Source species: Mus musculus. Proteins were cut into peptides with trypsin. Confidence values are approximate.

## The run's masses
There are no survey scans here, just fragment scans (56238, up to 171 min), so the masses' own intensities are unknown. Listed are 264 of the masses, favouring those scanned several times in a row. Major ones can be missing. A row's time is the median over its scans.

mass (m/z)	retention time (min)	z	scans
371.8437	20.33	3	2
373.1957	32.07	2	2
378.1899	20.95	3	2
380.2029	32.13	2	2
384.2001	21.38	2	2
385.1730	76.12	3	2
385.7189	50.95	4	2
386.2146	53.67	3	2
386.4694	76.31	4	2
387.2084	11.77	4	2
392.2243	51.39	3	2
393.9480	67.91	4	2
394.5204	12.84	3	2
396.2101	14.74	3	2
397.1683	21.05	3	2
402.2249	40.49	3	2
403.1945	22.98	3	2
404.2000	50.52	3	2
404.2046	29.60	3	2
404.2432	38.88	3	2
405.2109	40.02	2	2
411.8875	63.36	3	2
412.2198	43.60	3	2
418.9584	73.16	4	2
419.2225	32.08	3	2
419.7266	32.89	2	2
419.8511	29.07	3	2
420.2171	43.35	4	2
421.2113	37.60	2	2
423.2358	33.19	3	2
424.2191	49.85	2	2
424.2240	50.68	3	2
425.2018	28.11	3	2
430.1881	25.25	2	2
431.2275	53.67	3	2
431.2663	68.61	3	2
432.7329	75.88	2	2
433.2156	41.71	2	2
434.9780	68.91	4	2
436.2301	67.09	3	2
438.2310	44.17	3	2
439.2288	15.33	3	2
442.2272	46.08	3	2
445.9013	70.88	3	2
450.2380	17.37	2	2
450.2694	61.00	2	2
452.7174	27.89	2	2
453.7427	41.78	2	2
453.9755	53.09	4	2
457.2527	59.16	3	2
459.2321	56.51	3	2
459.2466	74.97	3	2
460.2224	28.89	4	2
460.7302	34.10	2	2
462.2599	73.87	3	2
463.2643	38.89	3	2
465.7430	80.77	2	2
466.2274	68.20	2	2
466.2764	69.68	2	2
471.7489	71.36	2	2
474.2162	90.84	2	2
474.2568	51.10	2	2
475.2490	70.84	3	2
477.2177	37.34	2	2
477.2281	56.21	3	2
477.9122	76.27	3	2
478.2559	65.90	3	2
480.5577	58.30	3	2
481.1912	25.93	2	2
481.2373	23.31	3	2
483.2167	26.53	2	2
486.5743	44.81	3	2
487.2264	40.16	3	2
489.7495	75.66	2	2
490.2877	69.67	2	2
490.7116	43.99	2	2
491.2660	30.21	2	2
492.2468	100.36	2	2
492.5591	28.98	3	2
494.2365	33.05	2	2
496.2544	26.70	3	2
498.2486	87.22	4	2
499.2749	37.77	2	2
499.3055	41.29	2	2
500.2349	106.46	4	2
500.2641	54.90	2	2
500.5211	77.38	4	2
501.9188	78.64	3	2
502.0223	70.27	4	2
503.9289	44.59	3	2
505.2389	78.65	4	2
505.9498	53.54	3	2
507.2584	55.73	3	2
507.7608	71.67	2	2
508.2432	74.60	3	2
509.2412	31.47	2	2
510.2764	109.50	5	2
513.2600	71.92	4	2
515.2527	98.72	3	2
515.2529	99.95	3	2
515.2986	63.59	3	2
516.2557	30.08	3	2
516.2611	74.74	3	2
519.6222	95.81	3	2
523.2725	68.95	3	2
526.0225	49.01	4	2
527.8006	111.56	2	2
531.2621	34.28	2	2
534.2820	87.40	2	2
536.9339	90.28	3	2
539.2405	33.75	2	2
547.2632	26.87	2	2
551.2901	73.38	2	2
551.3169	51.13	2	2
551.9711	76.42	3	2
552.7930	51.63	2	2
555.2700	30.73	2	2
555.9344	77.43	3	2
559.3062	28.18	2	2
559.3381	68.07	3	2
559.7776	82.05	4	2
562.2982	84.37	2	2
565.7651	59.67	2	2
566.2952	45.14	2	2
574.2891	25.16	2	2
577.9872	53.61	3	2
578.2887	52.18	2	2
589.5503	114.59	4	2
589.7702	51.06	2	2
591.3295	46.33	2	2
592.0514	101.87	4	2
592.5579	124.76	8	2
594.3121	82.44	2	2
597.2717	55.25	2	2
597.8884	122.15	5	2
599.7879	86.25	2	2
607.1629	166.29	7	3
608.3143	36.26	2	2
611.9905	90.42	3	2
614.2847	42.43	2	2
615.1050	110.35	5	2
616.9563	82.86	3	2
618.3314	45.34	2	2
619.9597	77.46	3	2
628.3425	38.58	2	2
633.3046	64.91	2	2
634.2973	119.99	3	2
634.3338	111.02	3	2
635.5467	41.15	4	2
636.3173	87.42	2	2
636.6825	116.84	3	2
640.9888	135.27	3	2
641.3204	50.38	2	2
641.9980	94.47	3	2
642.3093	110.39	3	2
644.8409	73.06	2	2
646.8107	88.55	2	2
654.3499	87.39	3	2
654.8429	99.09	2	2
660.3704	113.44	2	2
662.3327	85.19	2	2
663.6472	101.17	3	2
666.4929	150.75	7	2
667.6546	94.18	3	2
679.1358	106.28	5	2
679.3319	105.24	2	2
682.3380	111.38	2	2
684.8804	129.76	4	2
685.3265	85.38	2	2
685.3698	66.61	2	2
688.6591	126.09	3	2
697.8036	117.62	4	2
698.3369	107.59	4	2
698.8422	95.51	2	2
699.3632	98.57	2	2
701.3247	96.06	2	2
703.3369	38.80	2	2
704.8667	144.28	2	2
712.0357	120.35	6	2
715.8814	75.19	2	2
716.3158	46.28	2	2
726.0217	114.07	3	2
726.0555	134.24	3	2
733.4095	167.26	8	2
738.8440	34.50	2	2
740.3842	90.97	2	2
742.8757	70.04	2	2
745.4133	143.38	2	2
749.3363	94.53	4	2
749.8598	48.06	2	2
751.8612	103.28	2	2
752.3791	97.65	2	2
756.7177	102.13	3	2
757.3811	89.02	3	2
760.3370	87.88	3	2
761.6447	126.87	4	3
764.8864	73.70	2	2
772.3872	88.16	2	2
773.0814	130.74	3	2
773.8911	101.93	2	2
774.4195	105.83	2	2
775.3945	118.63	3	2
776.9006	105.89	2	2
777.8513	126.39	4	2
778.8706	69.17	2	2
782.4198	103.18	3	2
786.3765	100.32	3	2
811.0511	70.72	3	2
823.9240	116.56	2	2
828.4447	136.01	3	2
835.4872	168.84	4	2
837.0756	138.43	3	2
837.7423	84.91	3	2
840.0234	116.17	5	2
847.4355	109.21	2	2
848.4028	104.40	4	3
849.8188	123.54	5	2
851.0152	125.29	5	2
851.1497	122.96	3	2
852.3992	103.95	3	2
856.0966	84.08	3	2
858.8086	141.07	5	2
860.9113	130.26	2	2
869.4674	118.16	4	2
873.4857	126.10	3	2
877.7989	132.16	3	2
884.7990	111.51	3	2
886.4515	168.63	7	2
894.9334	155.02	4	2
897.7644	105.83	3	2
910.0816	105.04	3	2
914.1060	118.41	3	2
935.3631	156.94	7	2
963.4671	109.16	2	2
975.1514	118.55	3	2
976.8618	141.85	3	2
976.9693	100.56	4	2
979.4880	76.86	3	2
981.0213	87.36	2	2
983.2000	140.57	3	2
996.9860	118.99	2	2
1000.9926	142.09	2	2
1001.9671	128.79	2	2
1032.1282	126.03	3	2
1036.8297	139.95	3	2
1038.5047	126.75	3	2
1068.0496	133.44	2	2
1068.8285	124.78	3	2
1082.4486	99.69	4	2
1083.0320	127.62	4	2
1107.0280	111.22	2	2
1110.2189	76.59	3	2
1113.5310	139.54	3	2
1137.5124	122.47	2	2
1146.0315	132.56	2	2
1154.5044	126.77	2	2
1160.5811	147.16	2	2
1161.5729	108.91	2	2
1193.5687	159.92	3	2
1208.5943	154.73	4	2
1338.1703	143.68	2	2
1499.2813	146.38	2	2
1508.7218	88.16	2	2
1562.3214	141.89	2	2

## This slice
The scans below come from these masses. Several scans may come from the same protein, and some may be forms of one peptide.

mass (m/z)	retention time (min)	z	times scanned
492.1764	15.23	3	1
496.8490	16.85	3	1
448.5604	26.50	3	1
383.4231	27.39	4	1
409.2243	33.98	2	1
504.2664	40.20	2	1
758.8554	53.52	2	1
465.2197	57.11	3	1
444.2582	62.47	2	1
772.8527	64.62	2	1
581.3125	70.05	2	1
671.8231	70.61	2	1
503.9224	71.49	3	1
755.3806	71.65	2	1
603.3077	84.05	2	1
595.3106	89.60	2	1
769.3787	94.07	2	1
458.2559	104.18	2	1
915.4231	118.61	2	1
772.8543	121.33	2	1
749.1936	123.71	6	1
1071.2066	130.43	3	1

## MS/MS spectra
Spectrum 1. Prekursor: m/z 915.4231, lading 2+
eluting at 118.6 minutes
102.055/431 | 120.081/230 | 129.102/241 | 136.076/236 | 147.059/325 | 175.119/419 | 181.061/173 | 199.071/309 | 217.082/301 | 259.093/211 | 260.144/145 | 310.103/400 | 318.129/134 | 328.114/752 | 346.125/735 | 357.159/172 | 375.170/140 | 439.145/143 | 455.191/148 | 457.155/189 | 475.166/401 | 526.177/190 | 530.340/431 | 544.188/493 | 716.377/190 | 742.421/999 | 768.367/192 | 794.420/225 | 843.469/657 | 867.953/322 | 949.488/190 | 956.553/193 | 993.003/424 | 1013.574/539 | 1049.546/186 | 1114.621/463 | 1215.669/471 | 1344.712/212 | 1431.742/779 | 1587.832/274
Marked peaks: y1 at 175.119, y6 at 768.367, a1 at 102.055, F immonium at 120.081
Sequences that fit:
  EKDFDS(fo)LAQPSFFDR: 0.30
  another sequence or form: 0.70
Protein: Collagen alpha-2(VI) chain (Col6a2, Q02788), if the peptide is right

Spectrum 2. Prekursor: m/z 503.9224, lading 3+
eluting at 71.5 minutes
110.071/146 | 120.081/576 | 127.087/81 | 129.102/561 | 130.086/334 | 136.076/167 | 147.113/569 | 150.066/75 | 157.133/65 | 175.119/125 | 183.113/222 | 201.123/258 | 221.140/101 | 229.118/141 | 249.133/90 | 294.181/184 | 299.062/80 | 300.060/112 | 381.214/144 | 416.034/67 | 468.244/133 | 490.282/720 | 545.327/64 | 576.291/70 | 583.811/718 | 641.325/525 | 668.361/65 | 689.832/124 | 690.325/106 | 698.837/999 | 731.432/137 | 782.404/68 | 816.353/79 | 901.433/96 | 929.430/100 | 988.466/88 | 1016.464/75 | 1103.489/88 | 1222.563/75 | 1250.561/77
Marked peaks: y1 at 147.113, y2 at 294.181, y3 at 381.214, y4 at 468.244, y6 at 668.361, y7 at 782.404, y10++ at 583.811, y11++ at 641.325, y12++ at 698.837, b2 at 229.118, b8 at 929.430, y1-H2O at 129.102, y1-NH3 at 130.086, y12-H2O++ at 689.832, y12-NH3++ at 690.325, a2 at 201.123, a8 at 901.433, F immonium at 120.081
Sequences that fit:
  LDDERVNSLSSFK: 0.99
Protein: Collagen alpha-2(VI) chain (Col6a2, Q02788)

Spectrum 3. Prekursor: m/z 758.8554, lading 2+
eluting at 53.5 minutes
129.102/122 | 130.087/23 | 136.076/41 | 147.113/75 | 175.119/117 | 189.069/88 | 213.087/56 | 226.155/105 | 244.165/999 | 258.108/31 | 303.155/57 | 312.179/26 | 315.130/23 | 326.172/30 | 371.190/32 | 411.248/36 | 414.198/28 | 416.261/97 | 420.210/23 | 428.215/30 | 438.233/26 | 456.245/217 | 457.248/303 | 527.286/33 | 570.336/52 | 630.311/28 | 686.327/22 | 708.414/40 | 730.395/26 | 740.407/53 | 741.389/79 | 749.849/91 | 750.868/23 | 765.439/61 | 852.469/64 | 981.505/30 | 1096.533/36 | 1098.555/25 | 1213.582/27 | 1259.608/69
Marked peaks: y1 at 175.119, y2 at 312.179, y3 at 411.248, y6 at 708.414, y7 at 765.439, y8 at 852.469, y9 at 981.505, y10 at 1096.533, y11 at 1259.608, y11++ at 630.311, b2 at 258.108, prec-H2O++ at 749.849, Y immonium at 136.076
Sequences that fit:
  QEYDESGPSIVHR: 0.99
Protein: Actin, cytoplasmic 1 (Actb, P60710) (or a close relative)

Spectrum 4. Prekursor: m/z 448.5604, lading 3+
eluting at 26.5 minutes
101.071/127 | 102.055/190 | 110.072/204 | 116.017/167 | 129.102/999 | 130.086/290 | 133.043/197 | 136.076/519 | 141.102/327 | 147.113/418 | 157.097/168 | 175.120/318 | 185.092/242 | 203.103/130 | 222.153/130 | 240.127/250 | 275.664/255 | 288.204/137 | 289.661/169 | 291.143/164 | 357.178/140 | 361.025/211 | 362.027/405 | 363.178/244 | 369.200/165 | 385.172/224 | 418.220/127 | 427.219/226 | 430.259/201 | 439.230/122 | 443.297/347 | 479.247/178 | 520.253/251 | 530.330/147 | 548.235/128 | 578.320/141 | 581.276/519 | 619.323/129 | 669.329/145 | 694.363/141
Marked peaks: y1 at 147.113, y5 at 520.253, y6 at 619.323, b4 at 479.247, b4++ at 240.127, b5 at 578.320, b5++ at 289.661, b6++ at 363.178, y1-H2O at 129.102, y1-NH3 at 130.086, b3-NH3++ at 203.103, Q immonium at 101.071, H immonium at 110.072
Sequences that fit:
  RHQGVM(ox)VGMGQK: 0.80
  another sequence or form: 0.20
Protein: Actin, cytoplasmic 1 (Actb, P60710) (or a close relative), if the peptide is right

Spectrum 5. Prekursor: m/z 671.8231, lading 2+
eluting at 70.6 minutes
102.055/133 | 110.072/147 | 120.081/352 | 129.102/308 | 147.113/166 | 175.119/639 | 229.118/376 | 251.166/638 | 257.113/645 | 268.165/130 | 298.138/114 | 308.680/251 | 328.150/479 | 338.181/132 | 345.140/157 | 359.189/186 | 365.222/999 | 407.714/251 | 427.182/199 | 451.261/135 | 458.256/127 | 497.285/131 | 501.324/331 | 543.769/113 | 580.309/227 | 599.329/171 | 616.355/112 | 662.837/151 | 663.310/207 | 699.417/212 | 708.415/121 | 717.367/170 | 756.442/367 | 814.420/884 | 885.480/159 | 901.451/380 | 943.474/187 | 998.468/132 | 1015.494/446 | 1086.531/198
Marked peaks: y1 at 175.119, y2 at 338.181, y3 at 451.261, y4 at 580.309, y5 at 717.367, y5++ at 359.189, y6 at 814.420, y6++ at 407.714, y7 at 901.451, y8 at 1015.494, y9 at 1086.531, y9++ at 543.769, b2 at 257.113, b3 at 328.150, y8-NH3 at 998.468, a2 at 229.118, prec-NH3++ at 663.310, E immonium at 102.055, H immonium at 110.072
Sequences that fit:
  (fo)-DIANSPHELYR: 0.85
  another sequence or form: 0.15
Protein: Collagen alpha-2(VI) chain (Col6a2, Q02788)

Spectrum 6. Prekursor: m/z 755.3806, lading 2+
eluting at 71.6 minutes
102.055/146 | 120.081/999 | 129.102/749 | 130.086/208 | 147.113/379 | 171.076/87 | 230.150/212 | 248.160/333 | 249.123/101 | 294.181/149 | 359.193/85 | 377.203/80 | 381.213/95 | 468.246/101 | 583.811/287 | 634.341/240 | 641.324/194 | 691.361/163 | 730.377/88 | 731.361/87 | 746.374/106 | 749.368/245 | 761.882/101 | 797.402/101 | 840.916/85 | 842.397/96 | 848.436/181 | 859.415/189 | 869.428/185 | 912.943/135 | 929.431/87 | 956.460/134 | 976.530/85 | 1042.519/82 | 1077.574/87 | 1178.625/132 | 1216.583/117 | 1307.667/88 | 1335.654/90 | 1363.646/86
Same neutral mass as scan 2, at another charge and at about the same time. Shared peaks include that scan's b8, y1, y2, y3, y4, y10++ and y11++.
Marked peaks: y1 at 147.113, y2 at 294.181, y3 at 381.213, y4 at 468.246, y10++ at 583.811, y11++ at 641.324, b7 at 842.397, b8 at 929.431, b9 at 1042.519, b11 at 1216.583, b12 at 1363.646, y1-H2O at 129.102, y1-NH3 at 130.086, a12 at 1335.654, prec-H2O++ at 746.374, E immonium at 102.055, F immonium at 120.081
Sequences that fit:
  LDDERVNSLSSFK: 0.99
Protein: Collagen alpha-2(VI) chain (Col6a2, Q02788)

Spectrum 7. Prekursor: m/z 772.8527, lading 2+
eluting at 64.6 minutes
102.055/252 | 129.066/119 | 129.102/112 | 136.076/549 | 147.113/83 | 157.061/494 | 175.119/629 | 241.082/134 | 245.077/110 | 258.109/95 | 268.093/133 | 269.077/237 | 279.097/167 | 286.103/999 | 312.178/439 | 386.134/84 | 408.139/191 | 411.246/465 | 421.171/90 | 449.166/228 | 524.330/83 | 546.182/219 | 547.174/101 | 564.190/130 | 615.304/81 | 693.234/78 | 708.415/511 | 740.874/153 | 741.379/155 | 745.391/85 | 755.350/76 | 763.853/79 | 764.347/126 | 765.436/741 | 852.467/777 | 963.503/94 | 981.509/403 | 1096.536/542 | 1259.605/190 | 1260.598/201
Compared with scan 3, this peptide measures about 27.99 Da heavier. Shared peaks include that scan's y2, y3, y6, y7, y8, y9, y10 and y11. Moved by the same mass: that scan's b2 to 286.103.
Marked peaks: y1 at 175.119, y2 at 312.178, y3 at 411.246, y4 at 524.330, y6 at 708.415, y7 at 765.436, y8 at 852.467, y9 at 981.509, y10 at 1096.536, y11 at 1259.605, b1 at 157.061, b2 at 286.103, b3 at 449.166, b4 at 564.190, b5 at 693.234, y9-H2O at 963.503, b2-H2O at 268.093, b2-NH3 at 269.077, b4-H2O at 546.182, a1 at 129.066, a2 at 258.109, a3 at 421.171, prec-H2O++ at 763.853, int. DE at 245.077, int. YD at 279.097, int. EYD at 408.139, E immonium at 102.055, Y immonium at 136.076, y11 M+1 at 1260.598
Sequences that fit:
  (fo)-QEYDESGPSIVHR: 0.80
  another sequence or form: 0.20
Protein: Actin, cytoplasmic 1 (Actb, P60710) (or a close relative), if the peptide is right

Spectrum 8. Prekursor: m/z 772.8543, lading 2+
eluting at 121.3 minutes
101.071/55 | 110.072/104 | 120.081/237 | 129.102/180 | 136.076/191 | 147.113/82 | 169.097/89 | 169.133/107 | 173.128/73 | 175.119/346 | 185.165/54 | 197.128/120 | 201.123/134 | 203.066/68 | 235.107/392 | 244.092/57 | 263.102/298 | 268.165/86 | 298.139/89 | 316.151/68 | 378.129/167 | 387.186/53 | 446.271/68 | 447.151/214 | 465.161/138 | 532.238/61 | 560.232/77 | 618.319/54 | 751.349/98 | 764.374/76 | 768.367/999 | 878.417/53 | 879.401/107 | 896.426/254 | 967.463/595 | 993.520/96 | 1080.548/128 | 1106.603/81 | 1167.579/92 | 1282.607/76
Marked peaks: y1 at 175.119, y6 at 768.367, y7 at 896.426, y8 at 967.463, y9 at 1080.548, y10 at 1167.579, y11 at 1282.607, b2 at 263.102, b3 at 378.129, b4 at 465.161, y7-H2O at 878.417, y7-NH3 at 879.401, b4-H2O at 447.151, b5-H2O at 560.232, a2 at 235.107, int. SL-CO at 173.128, int. SL at 201.123, int. DS at 203.066, int. DSL-H2O at 298.139, int. DSL at 316.151, int. DSLA at 387.186, Q immonium at 101.071, F immonium at 120.081
Sequences that fit:
  DFDSLAQPSFFDR: 0.99
Protein: Collagen alpha-2(VI) chain (Col6a2, Q02788)

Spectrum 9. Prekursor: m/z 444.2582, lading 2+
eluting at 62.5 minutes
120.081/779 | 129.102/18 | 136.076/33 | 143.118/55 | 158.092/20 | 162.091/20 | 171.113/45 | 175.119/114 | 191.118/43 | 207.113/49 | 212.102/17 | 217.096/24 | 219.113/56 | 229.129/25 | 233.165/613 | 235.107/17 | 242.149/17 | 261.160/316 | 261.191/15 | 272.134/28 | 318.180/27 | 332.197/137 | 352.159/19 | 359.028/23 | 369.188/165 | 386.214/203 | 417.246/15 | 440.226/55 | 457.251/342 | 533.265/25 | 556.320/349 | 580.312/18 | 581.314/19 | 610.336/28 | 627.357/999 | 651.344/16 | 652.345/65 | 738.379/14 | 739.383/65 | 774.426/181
Marked peaks: y1 at 175.119, y3 at 386.214, y4 at 457.251, y4++ at 229.129, y5 at 556.320, y6 at 627.357, y7 at 774.426, b2 at 261.160, b3 at 332.197, y1-NH3 at 158.092, y2-NH3 at 272.134, y3-NH3 at 369.188, y4-NH3 at 440.226, y6-NH3 at 610.336, a2 at 233.165, int. AV-CO at 143.118, int. AV at 171.113, int. FA-CO at 191.118, int. PN at 212.102, int. FA at 219.113, int. AVA at 242.149, int. FAV at 318.180, F immonium at 120.081
Sequences that fit:
  LFAVAPNR: 0.99
Protein: Collagen alpha-2(VI) chain (Col6a2, Q02788)
Likely co-fragmented peptide: FSAYLER, 2+, precursor 443.23. Ions: b2 at 235.107, y3 at 417.246, y4 at 580.312, y5 at 651.344, y6 at 738.379

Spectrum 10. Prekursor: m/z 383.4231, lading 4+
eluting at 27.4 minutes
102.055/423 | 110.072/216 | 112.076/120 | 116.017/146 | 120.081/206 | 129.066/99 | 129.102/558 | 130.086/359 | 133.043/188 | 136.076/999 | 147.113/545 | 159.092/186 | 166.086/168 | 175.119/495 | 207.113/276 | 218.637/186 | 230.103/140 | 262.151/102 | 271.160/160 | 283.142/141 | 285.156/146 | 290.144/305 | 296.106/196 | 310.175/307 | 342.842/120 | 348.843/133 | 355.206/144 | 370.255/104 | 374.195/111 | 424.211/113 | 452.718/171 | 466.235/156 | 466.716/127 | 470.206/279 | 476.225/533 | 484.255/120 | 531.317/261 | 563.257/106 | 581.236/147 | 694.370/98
Marked peaks: y1 at 147.113, y2 at 310.175, y3 at 470.206, b8++ at 466.716, y1-H2O at 129.102, y1-NH3 at 130.086, y4-H2O at 581.236, E immonium at 102.055, H immonium at 110.072, C(cam) immonium at 133.043, Y immonium at 136.076
Sequences that fit:
  VM(ox)KHEAYGEC(cam)YK: 0.90
Protein: Collagen alpha-2(VI) chain (Col6a2, Q02788)

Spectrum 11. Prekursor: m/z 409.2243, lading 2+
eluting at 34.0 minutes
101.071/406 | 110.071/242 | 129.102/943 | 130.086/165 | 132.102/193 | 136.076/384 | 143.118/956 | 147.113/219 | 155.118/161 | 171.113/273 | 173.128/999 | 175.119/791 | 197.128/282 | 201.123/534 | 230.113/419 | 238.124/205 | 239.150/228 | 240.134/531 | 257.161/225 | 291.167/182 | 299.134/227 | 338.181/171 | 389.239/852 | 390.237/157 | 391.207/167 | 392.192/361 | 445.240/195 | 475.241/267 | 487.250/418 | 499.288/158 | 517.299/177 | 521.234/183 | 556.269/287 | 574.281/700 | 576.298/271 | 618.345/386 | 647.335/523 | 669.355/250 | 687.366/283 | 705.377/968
Marked peaks: y1 at 147.113, y3 at 291.167, y4 at 390.237, y6 at 576.298, y7 at 647.335, b2 at 171.113, y1-H2O at 129.102, y1-NH3 at 130.086, a2 at 143.118
Sequences that fit:
  GLAGEVGSK: 0.99
Protein: Collagen alpha-2(VI) chain (Col6a2, Q02788)

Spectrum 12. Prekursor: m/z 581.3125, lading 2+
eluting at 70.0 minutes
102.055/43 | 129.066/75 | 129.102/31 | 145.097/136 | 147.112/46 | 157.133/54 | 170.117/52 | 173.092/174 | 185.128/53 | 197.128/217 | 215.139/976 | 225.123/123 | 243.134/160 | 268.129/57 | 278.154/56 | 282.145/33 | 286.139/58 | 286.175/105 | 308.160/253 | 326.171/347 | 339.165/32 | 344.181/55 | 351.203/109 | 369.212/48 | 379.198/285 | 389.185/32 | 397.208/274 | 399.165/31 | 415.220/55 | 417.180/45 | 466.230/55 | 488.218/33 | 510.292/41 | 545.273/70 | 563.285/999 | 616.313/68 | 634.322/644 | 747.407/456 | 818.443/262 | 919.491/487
Marked peaks: y1 at 147.112, y2 at 278.154, y3 at 379.198, y4 at 466.230, y5 at 563.285, y5++ at 282.145, y6 at 634.322, y7 at 747.407, y8 at 818.443, y9 at 919.491, b2 at 243.134, b3 at 344.181, b4 at 415.220, y1-H2O at 129.102, y5-H2O at 545.273, y6-H2O at 616.313, b2-H2O at 225.123, b3-H2O at 326.171, b4-H2O at 397.208, b5-H2O at 510.292, a1 at 102.055, a2 at 215.139, int. TA-CO at 145.097, int. AL-CO at 157.133, int. TA at 173.092, int. AL at 185.128, int. PST-H2O at 268.129, int. PST at 286.139, int. ITA at 286.175, int. LAPS at 369.212, int. PSTM at 417.180
Sequences that fit:
  EITALAPSTMK: 0.99
Protein: Actin, cytoplasmic 1 (Actb, P60710) (or a close relative)

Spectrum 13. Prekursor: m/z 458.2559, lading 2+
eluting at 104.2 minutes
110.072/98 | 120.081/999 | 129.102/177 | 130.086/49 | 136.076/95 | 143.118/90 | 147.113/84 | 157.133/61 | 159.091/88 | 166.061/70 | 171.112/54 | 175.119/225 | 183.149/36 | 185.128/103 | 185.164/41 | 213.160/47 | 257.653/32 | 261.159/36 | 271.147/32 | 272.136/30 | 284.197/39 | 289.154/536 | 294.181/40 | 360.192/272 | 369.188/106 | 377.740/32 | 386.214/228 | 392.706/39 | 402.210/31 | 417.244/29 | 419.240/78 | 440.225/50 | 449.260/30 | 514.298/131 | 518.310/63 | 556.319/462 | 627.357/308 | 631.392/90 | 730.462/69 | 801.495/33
Against scan 9, the neutral mass is about 28.00 Da heavier. Recurring here: scan 9's y1, y3 and y5. Shifted by that mass: scan 9's b2 to 289.154, b3 to 360.192.
Marked peaks: y1 at 175.119, y3 at 386.214, y5 at 556.319, b2 at 289.154, b3 at 360.192, y2-NH3 at 272.136, y3-NH3 at 369.188, y4-NH3 at 440.225, b2-H2O at 271.147, a2 at 261.159, int. AV-CO at 143.118, int. AV at 171.112, F immonium at 120.081
Sequences that fit:
  (fo)-LFAVAPNR: 0.90
Protein: Collagen alpha-2(VI) chain (Col6a2, Q02788)

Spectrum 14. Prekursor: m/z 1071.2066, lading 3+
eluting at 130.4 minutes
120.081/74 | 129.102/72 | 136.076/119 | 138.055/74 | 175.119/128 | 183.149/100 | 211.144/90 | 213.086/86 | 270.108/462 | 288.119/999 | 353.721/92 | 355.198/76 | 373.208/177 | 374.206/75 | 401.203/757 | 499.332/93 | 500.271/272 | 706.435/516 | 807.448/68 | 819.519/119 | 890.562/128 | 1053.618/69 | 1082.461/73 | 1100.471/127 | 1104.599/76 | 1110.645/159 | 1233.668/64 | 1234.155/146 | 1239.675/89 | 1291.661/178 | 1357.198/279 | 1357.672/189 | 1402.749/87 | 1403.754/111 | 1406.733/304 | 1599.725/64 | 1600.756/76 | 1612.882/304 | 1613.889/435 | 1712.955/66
Marked peaks: y1 at 175.119, y6 at 706.435, y6++ at 353.721, y7 at 819.519, y8 at 890.562, y9 at 1053.618, y10 at 1110.645, y11 at 1239.675, y12 at 1402.749, y14 at 1612.882, b3 at 288.119, b4 at 401.203, b5 at 500.271, b16 at 1599.725, b2-H2O at 213.086, b3-H2O at 270.108, a4 at 373.208, int. PI-CO at 183.149, int. PI at 211.144, int. PIY at 374.206, Y immonium at 136.076, y12 M+1 at 1403.754, y14 M+1 at 1613.889
Sequences that fit:
  (fo)-TTGIVMDSGDGVTHTVPIYEGYALPHAILR: 0.40
  another sequence or form: 0.60
Protein: Actin, cytoplasmic 1 (Actb, P60710) (or a close relative), if the peptide is right

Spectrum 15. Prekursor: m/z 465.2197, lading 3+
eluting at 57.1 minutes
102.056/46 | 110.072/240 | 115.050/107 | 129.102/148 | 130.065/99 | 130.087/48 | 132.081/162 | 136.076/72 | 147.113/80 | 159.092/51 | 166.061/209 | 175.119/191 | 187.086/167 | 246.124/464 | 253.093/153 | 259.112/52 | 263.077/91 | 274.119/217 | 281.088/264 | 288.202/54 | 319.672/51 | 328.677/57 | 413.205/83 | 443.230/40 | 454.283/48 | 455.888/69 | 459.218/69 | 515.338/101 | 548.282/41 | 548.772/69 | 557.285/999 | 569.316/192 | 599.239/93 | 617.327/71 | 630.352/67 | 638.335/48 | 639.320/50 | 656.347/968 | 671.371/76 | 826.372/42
Marked peaks: y1 at 175.119, y2 at 288.202, y5 at 630.352, y9++ at 557.285, b1 at 166.061, b2 at 281.088, y9-H2O++ at 548.282, y9-NH3++ at 548.772, b2-H2O at 263.077, b4-NH3++ at 259.112, a2 at 253.093, prec-H2O+++ at 459.218, int. PRDDD at 599.239, H immonium at 110.072
Sequences that fit:
  (fo)-HDPRDDDLNLR: 0.85
  another sequence or form: 0.15
Protein: Collagen alpha-2(VI) chain (Col6a2, Q02788)

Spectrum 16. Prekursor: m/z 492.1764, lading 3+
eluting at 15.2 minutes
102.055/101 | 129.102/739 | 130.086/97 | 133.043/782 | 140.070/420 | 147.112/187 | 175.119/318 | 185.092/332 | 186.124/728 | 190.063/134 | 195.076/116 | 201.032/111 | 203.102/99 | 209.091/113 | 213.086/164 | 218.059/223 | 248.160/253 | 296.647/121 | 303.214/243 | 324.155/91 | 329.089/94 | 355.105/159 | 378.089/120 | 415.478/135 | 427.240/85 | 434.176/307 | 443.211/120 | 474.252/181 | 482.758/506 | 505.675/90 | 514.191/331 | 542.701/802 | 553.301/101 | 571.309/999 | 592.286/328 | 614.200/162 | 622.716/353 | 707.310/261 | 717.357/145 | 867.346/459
Marked peaks: y1 at 175.119, y2 at 303.214, y4 at 592.286, y4++ at 296.647, y5 at 707.310, y6 at 867.346, y6++ at 434.176, y7++ at 514.191, y8++ at 542.701, y9++ at 622.716, y9+++ at 415.478, y7-NH3++ at 505.675, y9-NH3++ at 614.200, b2-H2O at 213.086, a1 at 102.055, a2 at 203.102, int. C(cam)GC(cam) at 378.089, C(cam) immonium at 133.043
Sequences that fit:
  ETC(cam)GC(cam)C(cam)DC(cam)EKR: 0.99
Protein: Collagen alpha-2(VI) chain (Col6a2, Q02788)

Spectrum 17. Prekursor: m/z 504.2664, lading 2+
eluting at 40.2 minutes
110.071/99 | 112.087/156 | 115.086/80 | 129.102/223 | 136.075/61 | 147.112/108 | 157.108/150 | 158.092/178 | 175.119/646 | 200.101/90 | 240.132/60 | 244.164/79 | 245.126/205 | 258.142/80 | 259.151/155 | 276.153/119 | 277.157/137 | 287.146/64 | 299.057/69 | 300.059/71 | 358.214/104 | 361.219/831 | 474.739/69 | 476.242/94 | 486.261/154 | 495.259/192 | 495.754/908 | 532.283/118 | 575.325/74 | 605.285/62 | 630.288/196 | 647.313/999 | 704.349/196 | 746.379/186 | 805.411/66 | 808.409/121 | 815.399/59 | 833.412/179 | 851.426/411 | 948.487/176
Marked peaks: y1 at 175.119, y3 at 361.219, y4 at 476.242, y5 at 605.285, y6 at 704.349, y7 at 851.426, b4 at 532.283, b5 at 647.313, b6 at 746.379, b7 at 833.412, y1-H2O at 157.108, y1-NH3 at 158.092, y2-NH3 at 245.126, b2-NH3 at 287.146, b5-NH3 at 630.288, b7-H2O at 815.399, prec-H2O++ at 495.259, prec-NH3++ at 495.754, R-NH3 immonium at 112.087
Sequences that fit:
  RFVEDVSR: 0.99
Protein: Collagen alpha-2(VI) chain (Col6a2, Q02788)

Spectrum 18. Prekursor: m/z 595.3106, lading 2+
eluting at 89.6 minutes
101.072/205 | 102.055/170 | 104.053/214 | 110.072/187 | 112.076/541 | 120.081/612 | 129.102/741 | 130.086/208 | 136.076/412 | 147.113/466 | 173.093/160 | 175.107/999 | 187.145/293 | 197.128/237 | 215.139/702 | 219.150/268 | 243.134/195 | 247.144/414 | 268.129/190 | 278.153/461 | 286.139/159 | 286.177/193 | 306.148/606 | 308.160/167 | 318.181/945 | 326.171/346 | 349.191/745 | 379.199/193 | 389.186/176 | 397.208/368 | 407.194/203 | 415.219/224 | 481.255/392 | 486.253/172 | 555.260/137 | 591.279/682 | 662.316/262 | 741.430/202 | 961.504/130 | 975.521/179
Marked peaks: y1 at 147.113, y2 at 278.153, y3 at 379.199, y5 at 591.279, y6 at 662.316, b2 at 243.134, b4 at 415.219, y1-H2O at 129.102, y1-NH3 at 130.086, b3-H2O at 326.171, b4-H2O at 397.208, a1 at 102.055, a2 at 215.139, int. ITA at 286.177, M immonium at 104.053
Sequences that fit:
  EITALAPS(fo)TMK: 0.45
  EITALAPST(fo)MK: 0.40
Protein: Actin, cytoplasmic 1 (Actb, P60710) (or a close relative)

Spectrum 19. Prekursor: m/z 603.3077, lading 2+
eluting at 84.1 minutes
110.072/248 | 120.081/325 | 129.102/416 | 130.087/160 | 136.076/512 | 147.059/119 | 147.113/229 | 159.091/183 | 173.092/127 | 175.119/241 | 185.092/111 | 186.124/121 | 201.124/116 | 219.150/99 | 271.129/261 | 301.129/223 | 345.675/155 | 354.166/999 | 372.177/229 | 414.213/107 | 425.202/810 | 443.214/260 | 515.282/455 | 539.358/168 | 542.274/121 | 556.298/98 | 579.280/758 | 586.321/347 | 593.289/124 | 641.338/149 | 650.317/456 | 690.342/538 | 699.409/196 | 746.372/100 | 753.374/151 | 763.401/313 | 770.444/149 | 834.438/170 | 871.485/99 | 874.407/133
Marked peaks: y1 at 147.113, y5 at 579.280, y6 at 650.317, y7 at 763.401, y8 at 834.438, b2 at 271.129, b3 at 372.177, b4 at 443.214, b5 at 556.298, y1-H2O at 129.102, y1-NH3 at 130.087, y5-CH4SO at 515.282, y6-CH4SO at 586.321, y7-NH3 at 746.372, y8-CH4SO at 770.444, y9-CH4SO at 871.485, b3-H2O at 354.166, b4-H2O at 425.202, int. TA at 173.092, int. PS at 185.092
Sequences that fit:
  (fo)-EITALAPSTM(ox)K: 0.75
  (fo)-EITALAP(ox)STMK: 0.15
Protein: Actin, cytoplasmic 1 (Actb, P60710) (or a close relative)

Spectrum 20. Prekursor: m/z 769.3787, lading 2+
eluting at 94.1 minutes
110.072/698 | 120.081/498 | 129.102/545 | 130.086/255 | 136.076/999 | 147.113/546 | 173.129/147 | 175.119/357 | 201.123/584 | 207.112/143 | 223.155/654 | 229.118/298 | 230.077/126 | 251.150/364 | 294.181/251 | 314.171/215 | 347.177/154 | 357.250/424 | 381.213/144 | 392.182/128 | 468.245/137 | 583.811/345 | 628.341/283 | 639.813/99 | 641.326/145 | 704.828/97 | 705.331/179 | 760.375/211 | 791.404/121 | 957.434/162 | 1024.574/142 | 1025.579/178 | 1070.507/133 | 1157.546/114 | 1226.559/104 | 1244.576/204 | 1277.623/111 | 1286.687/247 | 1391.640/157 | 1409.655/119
Compared with scan 6, the neutral mass is about 28.00 Da heavier. Shared peaks include scan 6's y1, y2, y3, y4, y10++ and y11++. Shifted by that mass: that scan's b8 to 957.434, b9 to 1070.507, b11 to 1244.576, b12 to 1391.640.
Marked peaks: y1 at 147.113, y2 at 294.181, y3 at 381.213, y4 at 468.245, y10++ at 583.811, y11++ at 641.326, b8 at 957.434, b9 at 1070.507, b10 at 1157.546, b11 at 1244.576, b12 at 1391.640, y1-H2O at 129.102, y1-NH3 at 130.086, b11-H2O at 1226.559, a2 at 229.118, prec-H2O++ at 760.375, F immonium at 120.081
Sequences that fit:
  (fo)-LDDERVNSLSSFK: 0.75
  another sequence or form: 0.25
Protein: Collagen alpha-2(VI) chain (Col6a2, Q02788), if the peptide is right

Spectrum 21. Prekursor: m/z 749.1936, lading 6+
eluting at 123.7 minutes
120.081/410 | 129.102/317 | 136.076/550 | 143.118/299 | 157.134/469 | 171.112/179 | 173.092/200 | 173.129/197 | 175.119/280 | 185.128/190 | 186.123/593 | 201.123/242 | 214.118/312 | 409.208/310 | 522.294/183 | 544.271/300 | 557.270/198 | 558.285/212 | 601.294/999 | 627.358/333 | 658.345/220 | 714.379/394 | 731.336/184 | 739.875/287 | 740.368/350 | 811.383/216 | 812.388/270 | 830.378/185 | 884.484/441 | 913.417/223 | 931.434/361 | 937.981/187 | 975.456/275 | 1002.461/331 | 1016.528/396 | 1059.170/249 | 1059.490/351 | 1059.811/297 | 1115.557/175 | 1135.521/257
Marked peaks: no assignments
Sequences that fit: unassigned

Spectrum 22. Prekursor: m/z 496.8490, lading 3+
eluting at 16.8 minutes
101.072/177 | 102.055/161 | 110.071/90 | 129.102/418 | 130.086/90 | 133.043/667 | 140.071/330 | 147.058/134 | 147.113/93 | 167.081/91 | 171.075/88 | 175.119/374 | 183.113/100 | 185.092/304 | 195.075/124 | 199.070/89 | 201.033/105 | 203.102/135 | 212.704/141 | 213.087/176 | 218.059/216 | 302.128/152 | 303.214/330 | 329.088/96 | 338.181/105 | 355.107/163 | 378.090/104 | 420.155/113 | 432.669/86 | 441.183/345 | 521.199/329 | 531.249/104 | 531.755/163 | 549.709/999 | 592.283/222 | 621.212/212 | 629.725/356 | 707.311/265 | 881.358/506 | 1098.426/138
Against scan 16, the neutral mass is about 14.02 Da heavier. Recurring here: scan 16's y1, y2, y4 and y5. Moved by the same mass, divided by the ion's charge: that scan's y6 to 881.358, y6++ to 441.183, y7++ to 521.199, y8++ to 549.709, y9++ to 629.725.
Marked peaks: y1 at 175.119, y2 at 303.214, y4 at 592.283, y5 at 707.311, y6 at 881.358, y6++ at 441.183, y7++ at 521.199, y8++ at 549.709, y9++ at 629.725, y9+++ at 420.155, y6-NH3++ at 432.669, y9-NH3++ at 621.212, b2-H2O at 213.087, a1 at 102.055, a2 at 203.102, int. C(cam)G at 218.059, int. C(cam)GC(cam) at 378.090, C(cam) immonium at 133.043
Sequences that fit:
  ETC(cam)GC(cam)C(pam)DC(cam)EKR: 0.90
Protein: Collagen alpha-2(VI) chain (Col6a2, Q02788)

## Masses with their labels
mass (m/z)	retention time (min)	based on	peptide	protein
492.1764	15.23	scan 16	ETC(cam)GC(cam)C(cam)DC(cam)EKR	Col6a2
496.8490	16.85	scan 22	ETC(cam)GC(cam)C(pam)DC(cam)EKR	Col6a2
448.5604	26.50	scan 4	RHQGVM(ox)VGMGQK (uncertain)	Actb (or a close relative), if the peptide is right
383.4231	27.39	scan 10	VM(ox)KHEAYGEC(cam)YK	Col6a2
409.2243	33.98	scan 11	GLAGEVGSK	Col6a2
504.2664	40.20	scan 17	RFVEDVSR	Col6a2
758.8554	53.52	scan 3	QEYDESGPSIVHR	Actb (or a close relative)
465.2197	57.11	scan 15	(fo)-HDPRDDDLNLR	Col6a2
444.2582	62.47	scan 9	LFAVAPNR	Col6a2
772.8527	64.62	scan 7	(fo)-QEYDESGPSIVHR (uncertain)	Actb (or a close relative), if the peptide is right
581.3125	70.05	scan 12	EITALAPSTMK	Actb (or a close relative)
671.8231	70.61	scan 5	(fo)-DIANSPHELYR	Col6a2
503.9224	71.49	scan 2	LDDERVNSLSSFK	Col6a2
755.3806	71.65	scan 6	LDDERVNSLSSFK	Col6a2
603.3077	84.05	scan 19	(fo)-EITALAPSTM(ox)K (site uncertain)	Actb (or a close relative)
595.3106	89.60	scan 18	EITALAPS(fo)TMK (site uncertain)	Actb (or a close relative)
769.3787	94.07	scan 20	(fo)-LDDERVNSLSSFK (uncertain)	Col6a2, if the peptide is right
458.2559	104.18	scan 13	(fo)-LFAVAPNR	Col6a2
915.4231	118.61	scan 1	EKDFDS(fo)LAQPSFFDR (only a guess)	Col6a2, if the peptide is right
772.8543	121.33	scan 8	DFDSLAQPSFFDR	Col6a2
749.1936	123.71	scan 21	unknown	-
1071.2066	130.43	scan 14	(fo)-TTGIVMDSGDGVTHTVPIYEGYALPHAILR (only a guess)	Actb (or a close relative), if the peptide is right

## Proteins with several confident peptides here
- Scans 2, 5, 6, 8, 9, 10, 11, 13, 15, 16, 17 and 22: 9 peptides of Collagen alpha-2(VI) chain (Col6a2, Q02788). These scans cover residues 202-209, 218-228, 252-263, 469-477, 615-625, 691-703, 750-760, 869-876 and 1016-1028 of its 1034 residues. Scans 1 and 20 may belong here too.
- Scans 3, 12, 18 and 19: 2 peptides of Actin, cytoplasmic 1 (Actb, P60710). These scans cover residues 316-326 and 360-372 of its 375 residues. Each could also come from a close relative. Scans 4, 7 and 14 may belong here too.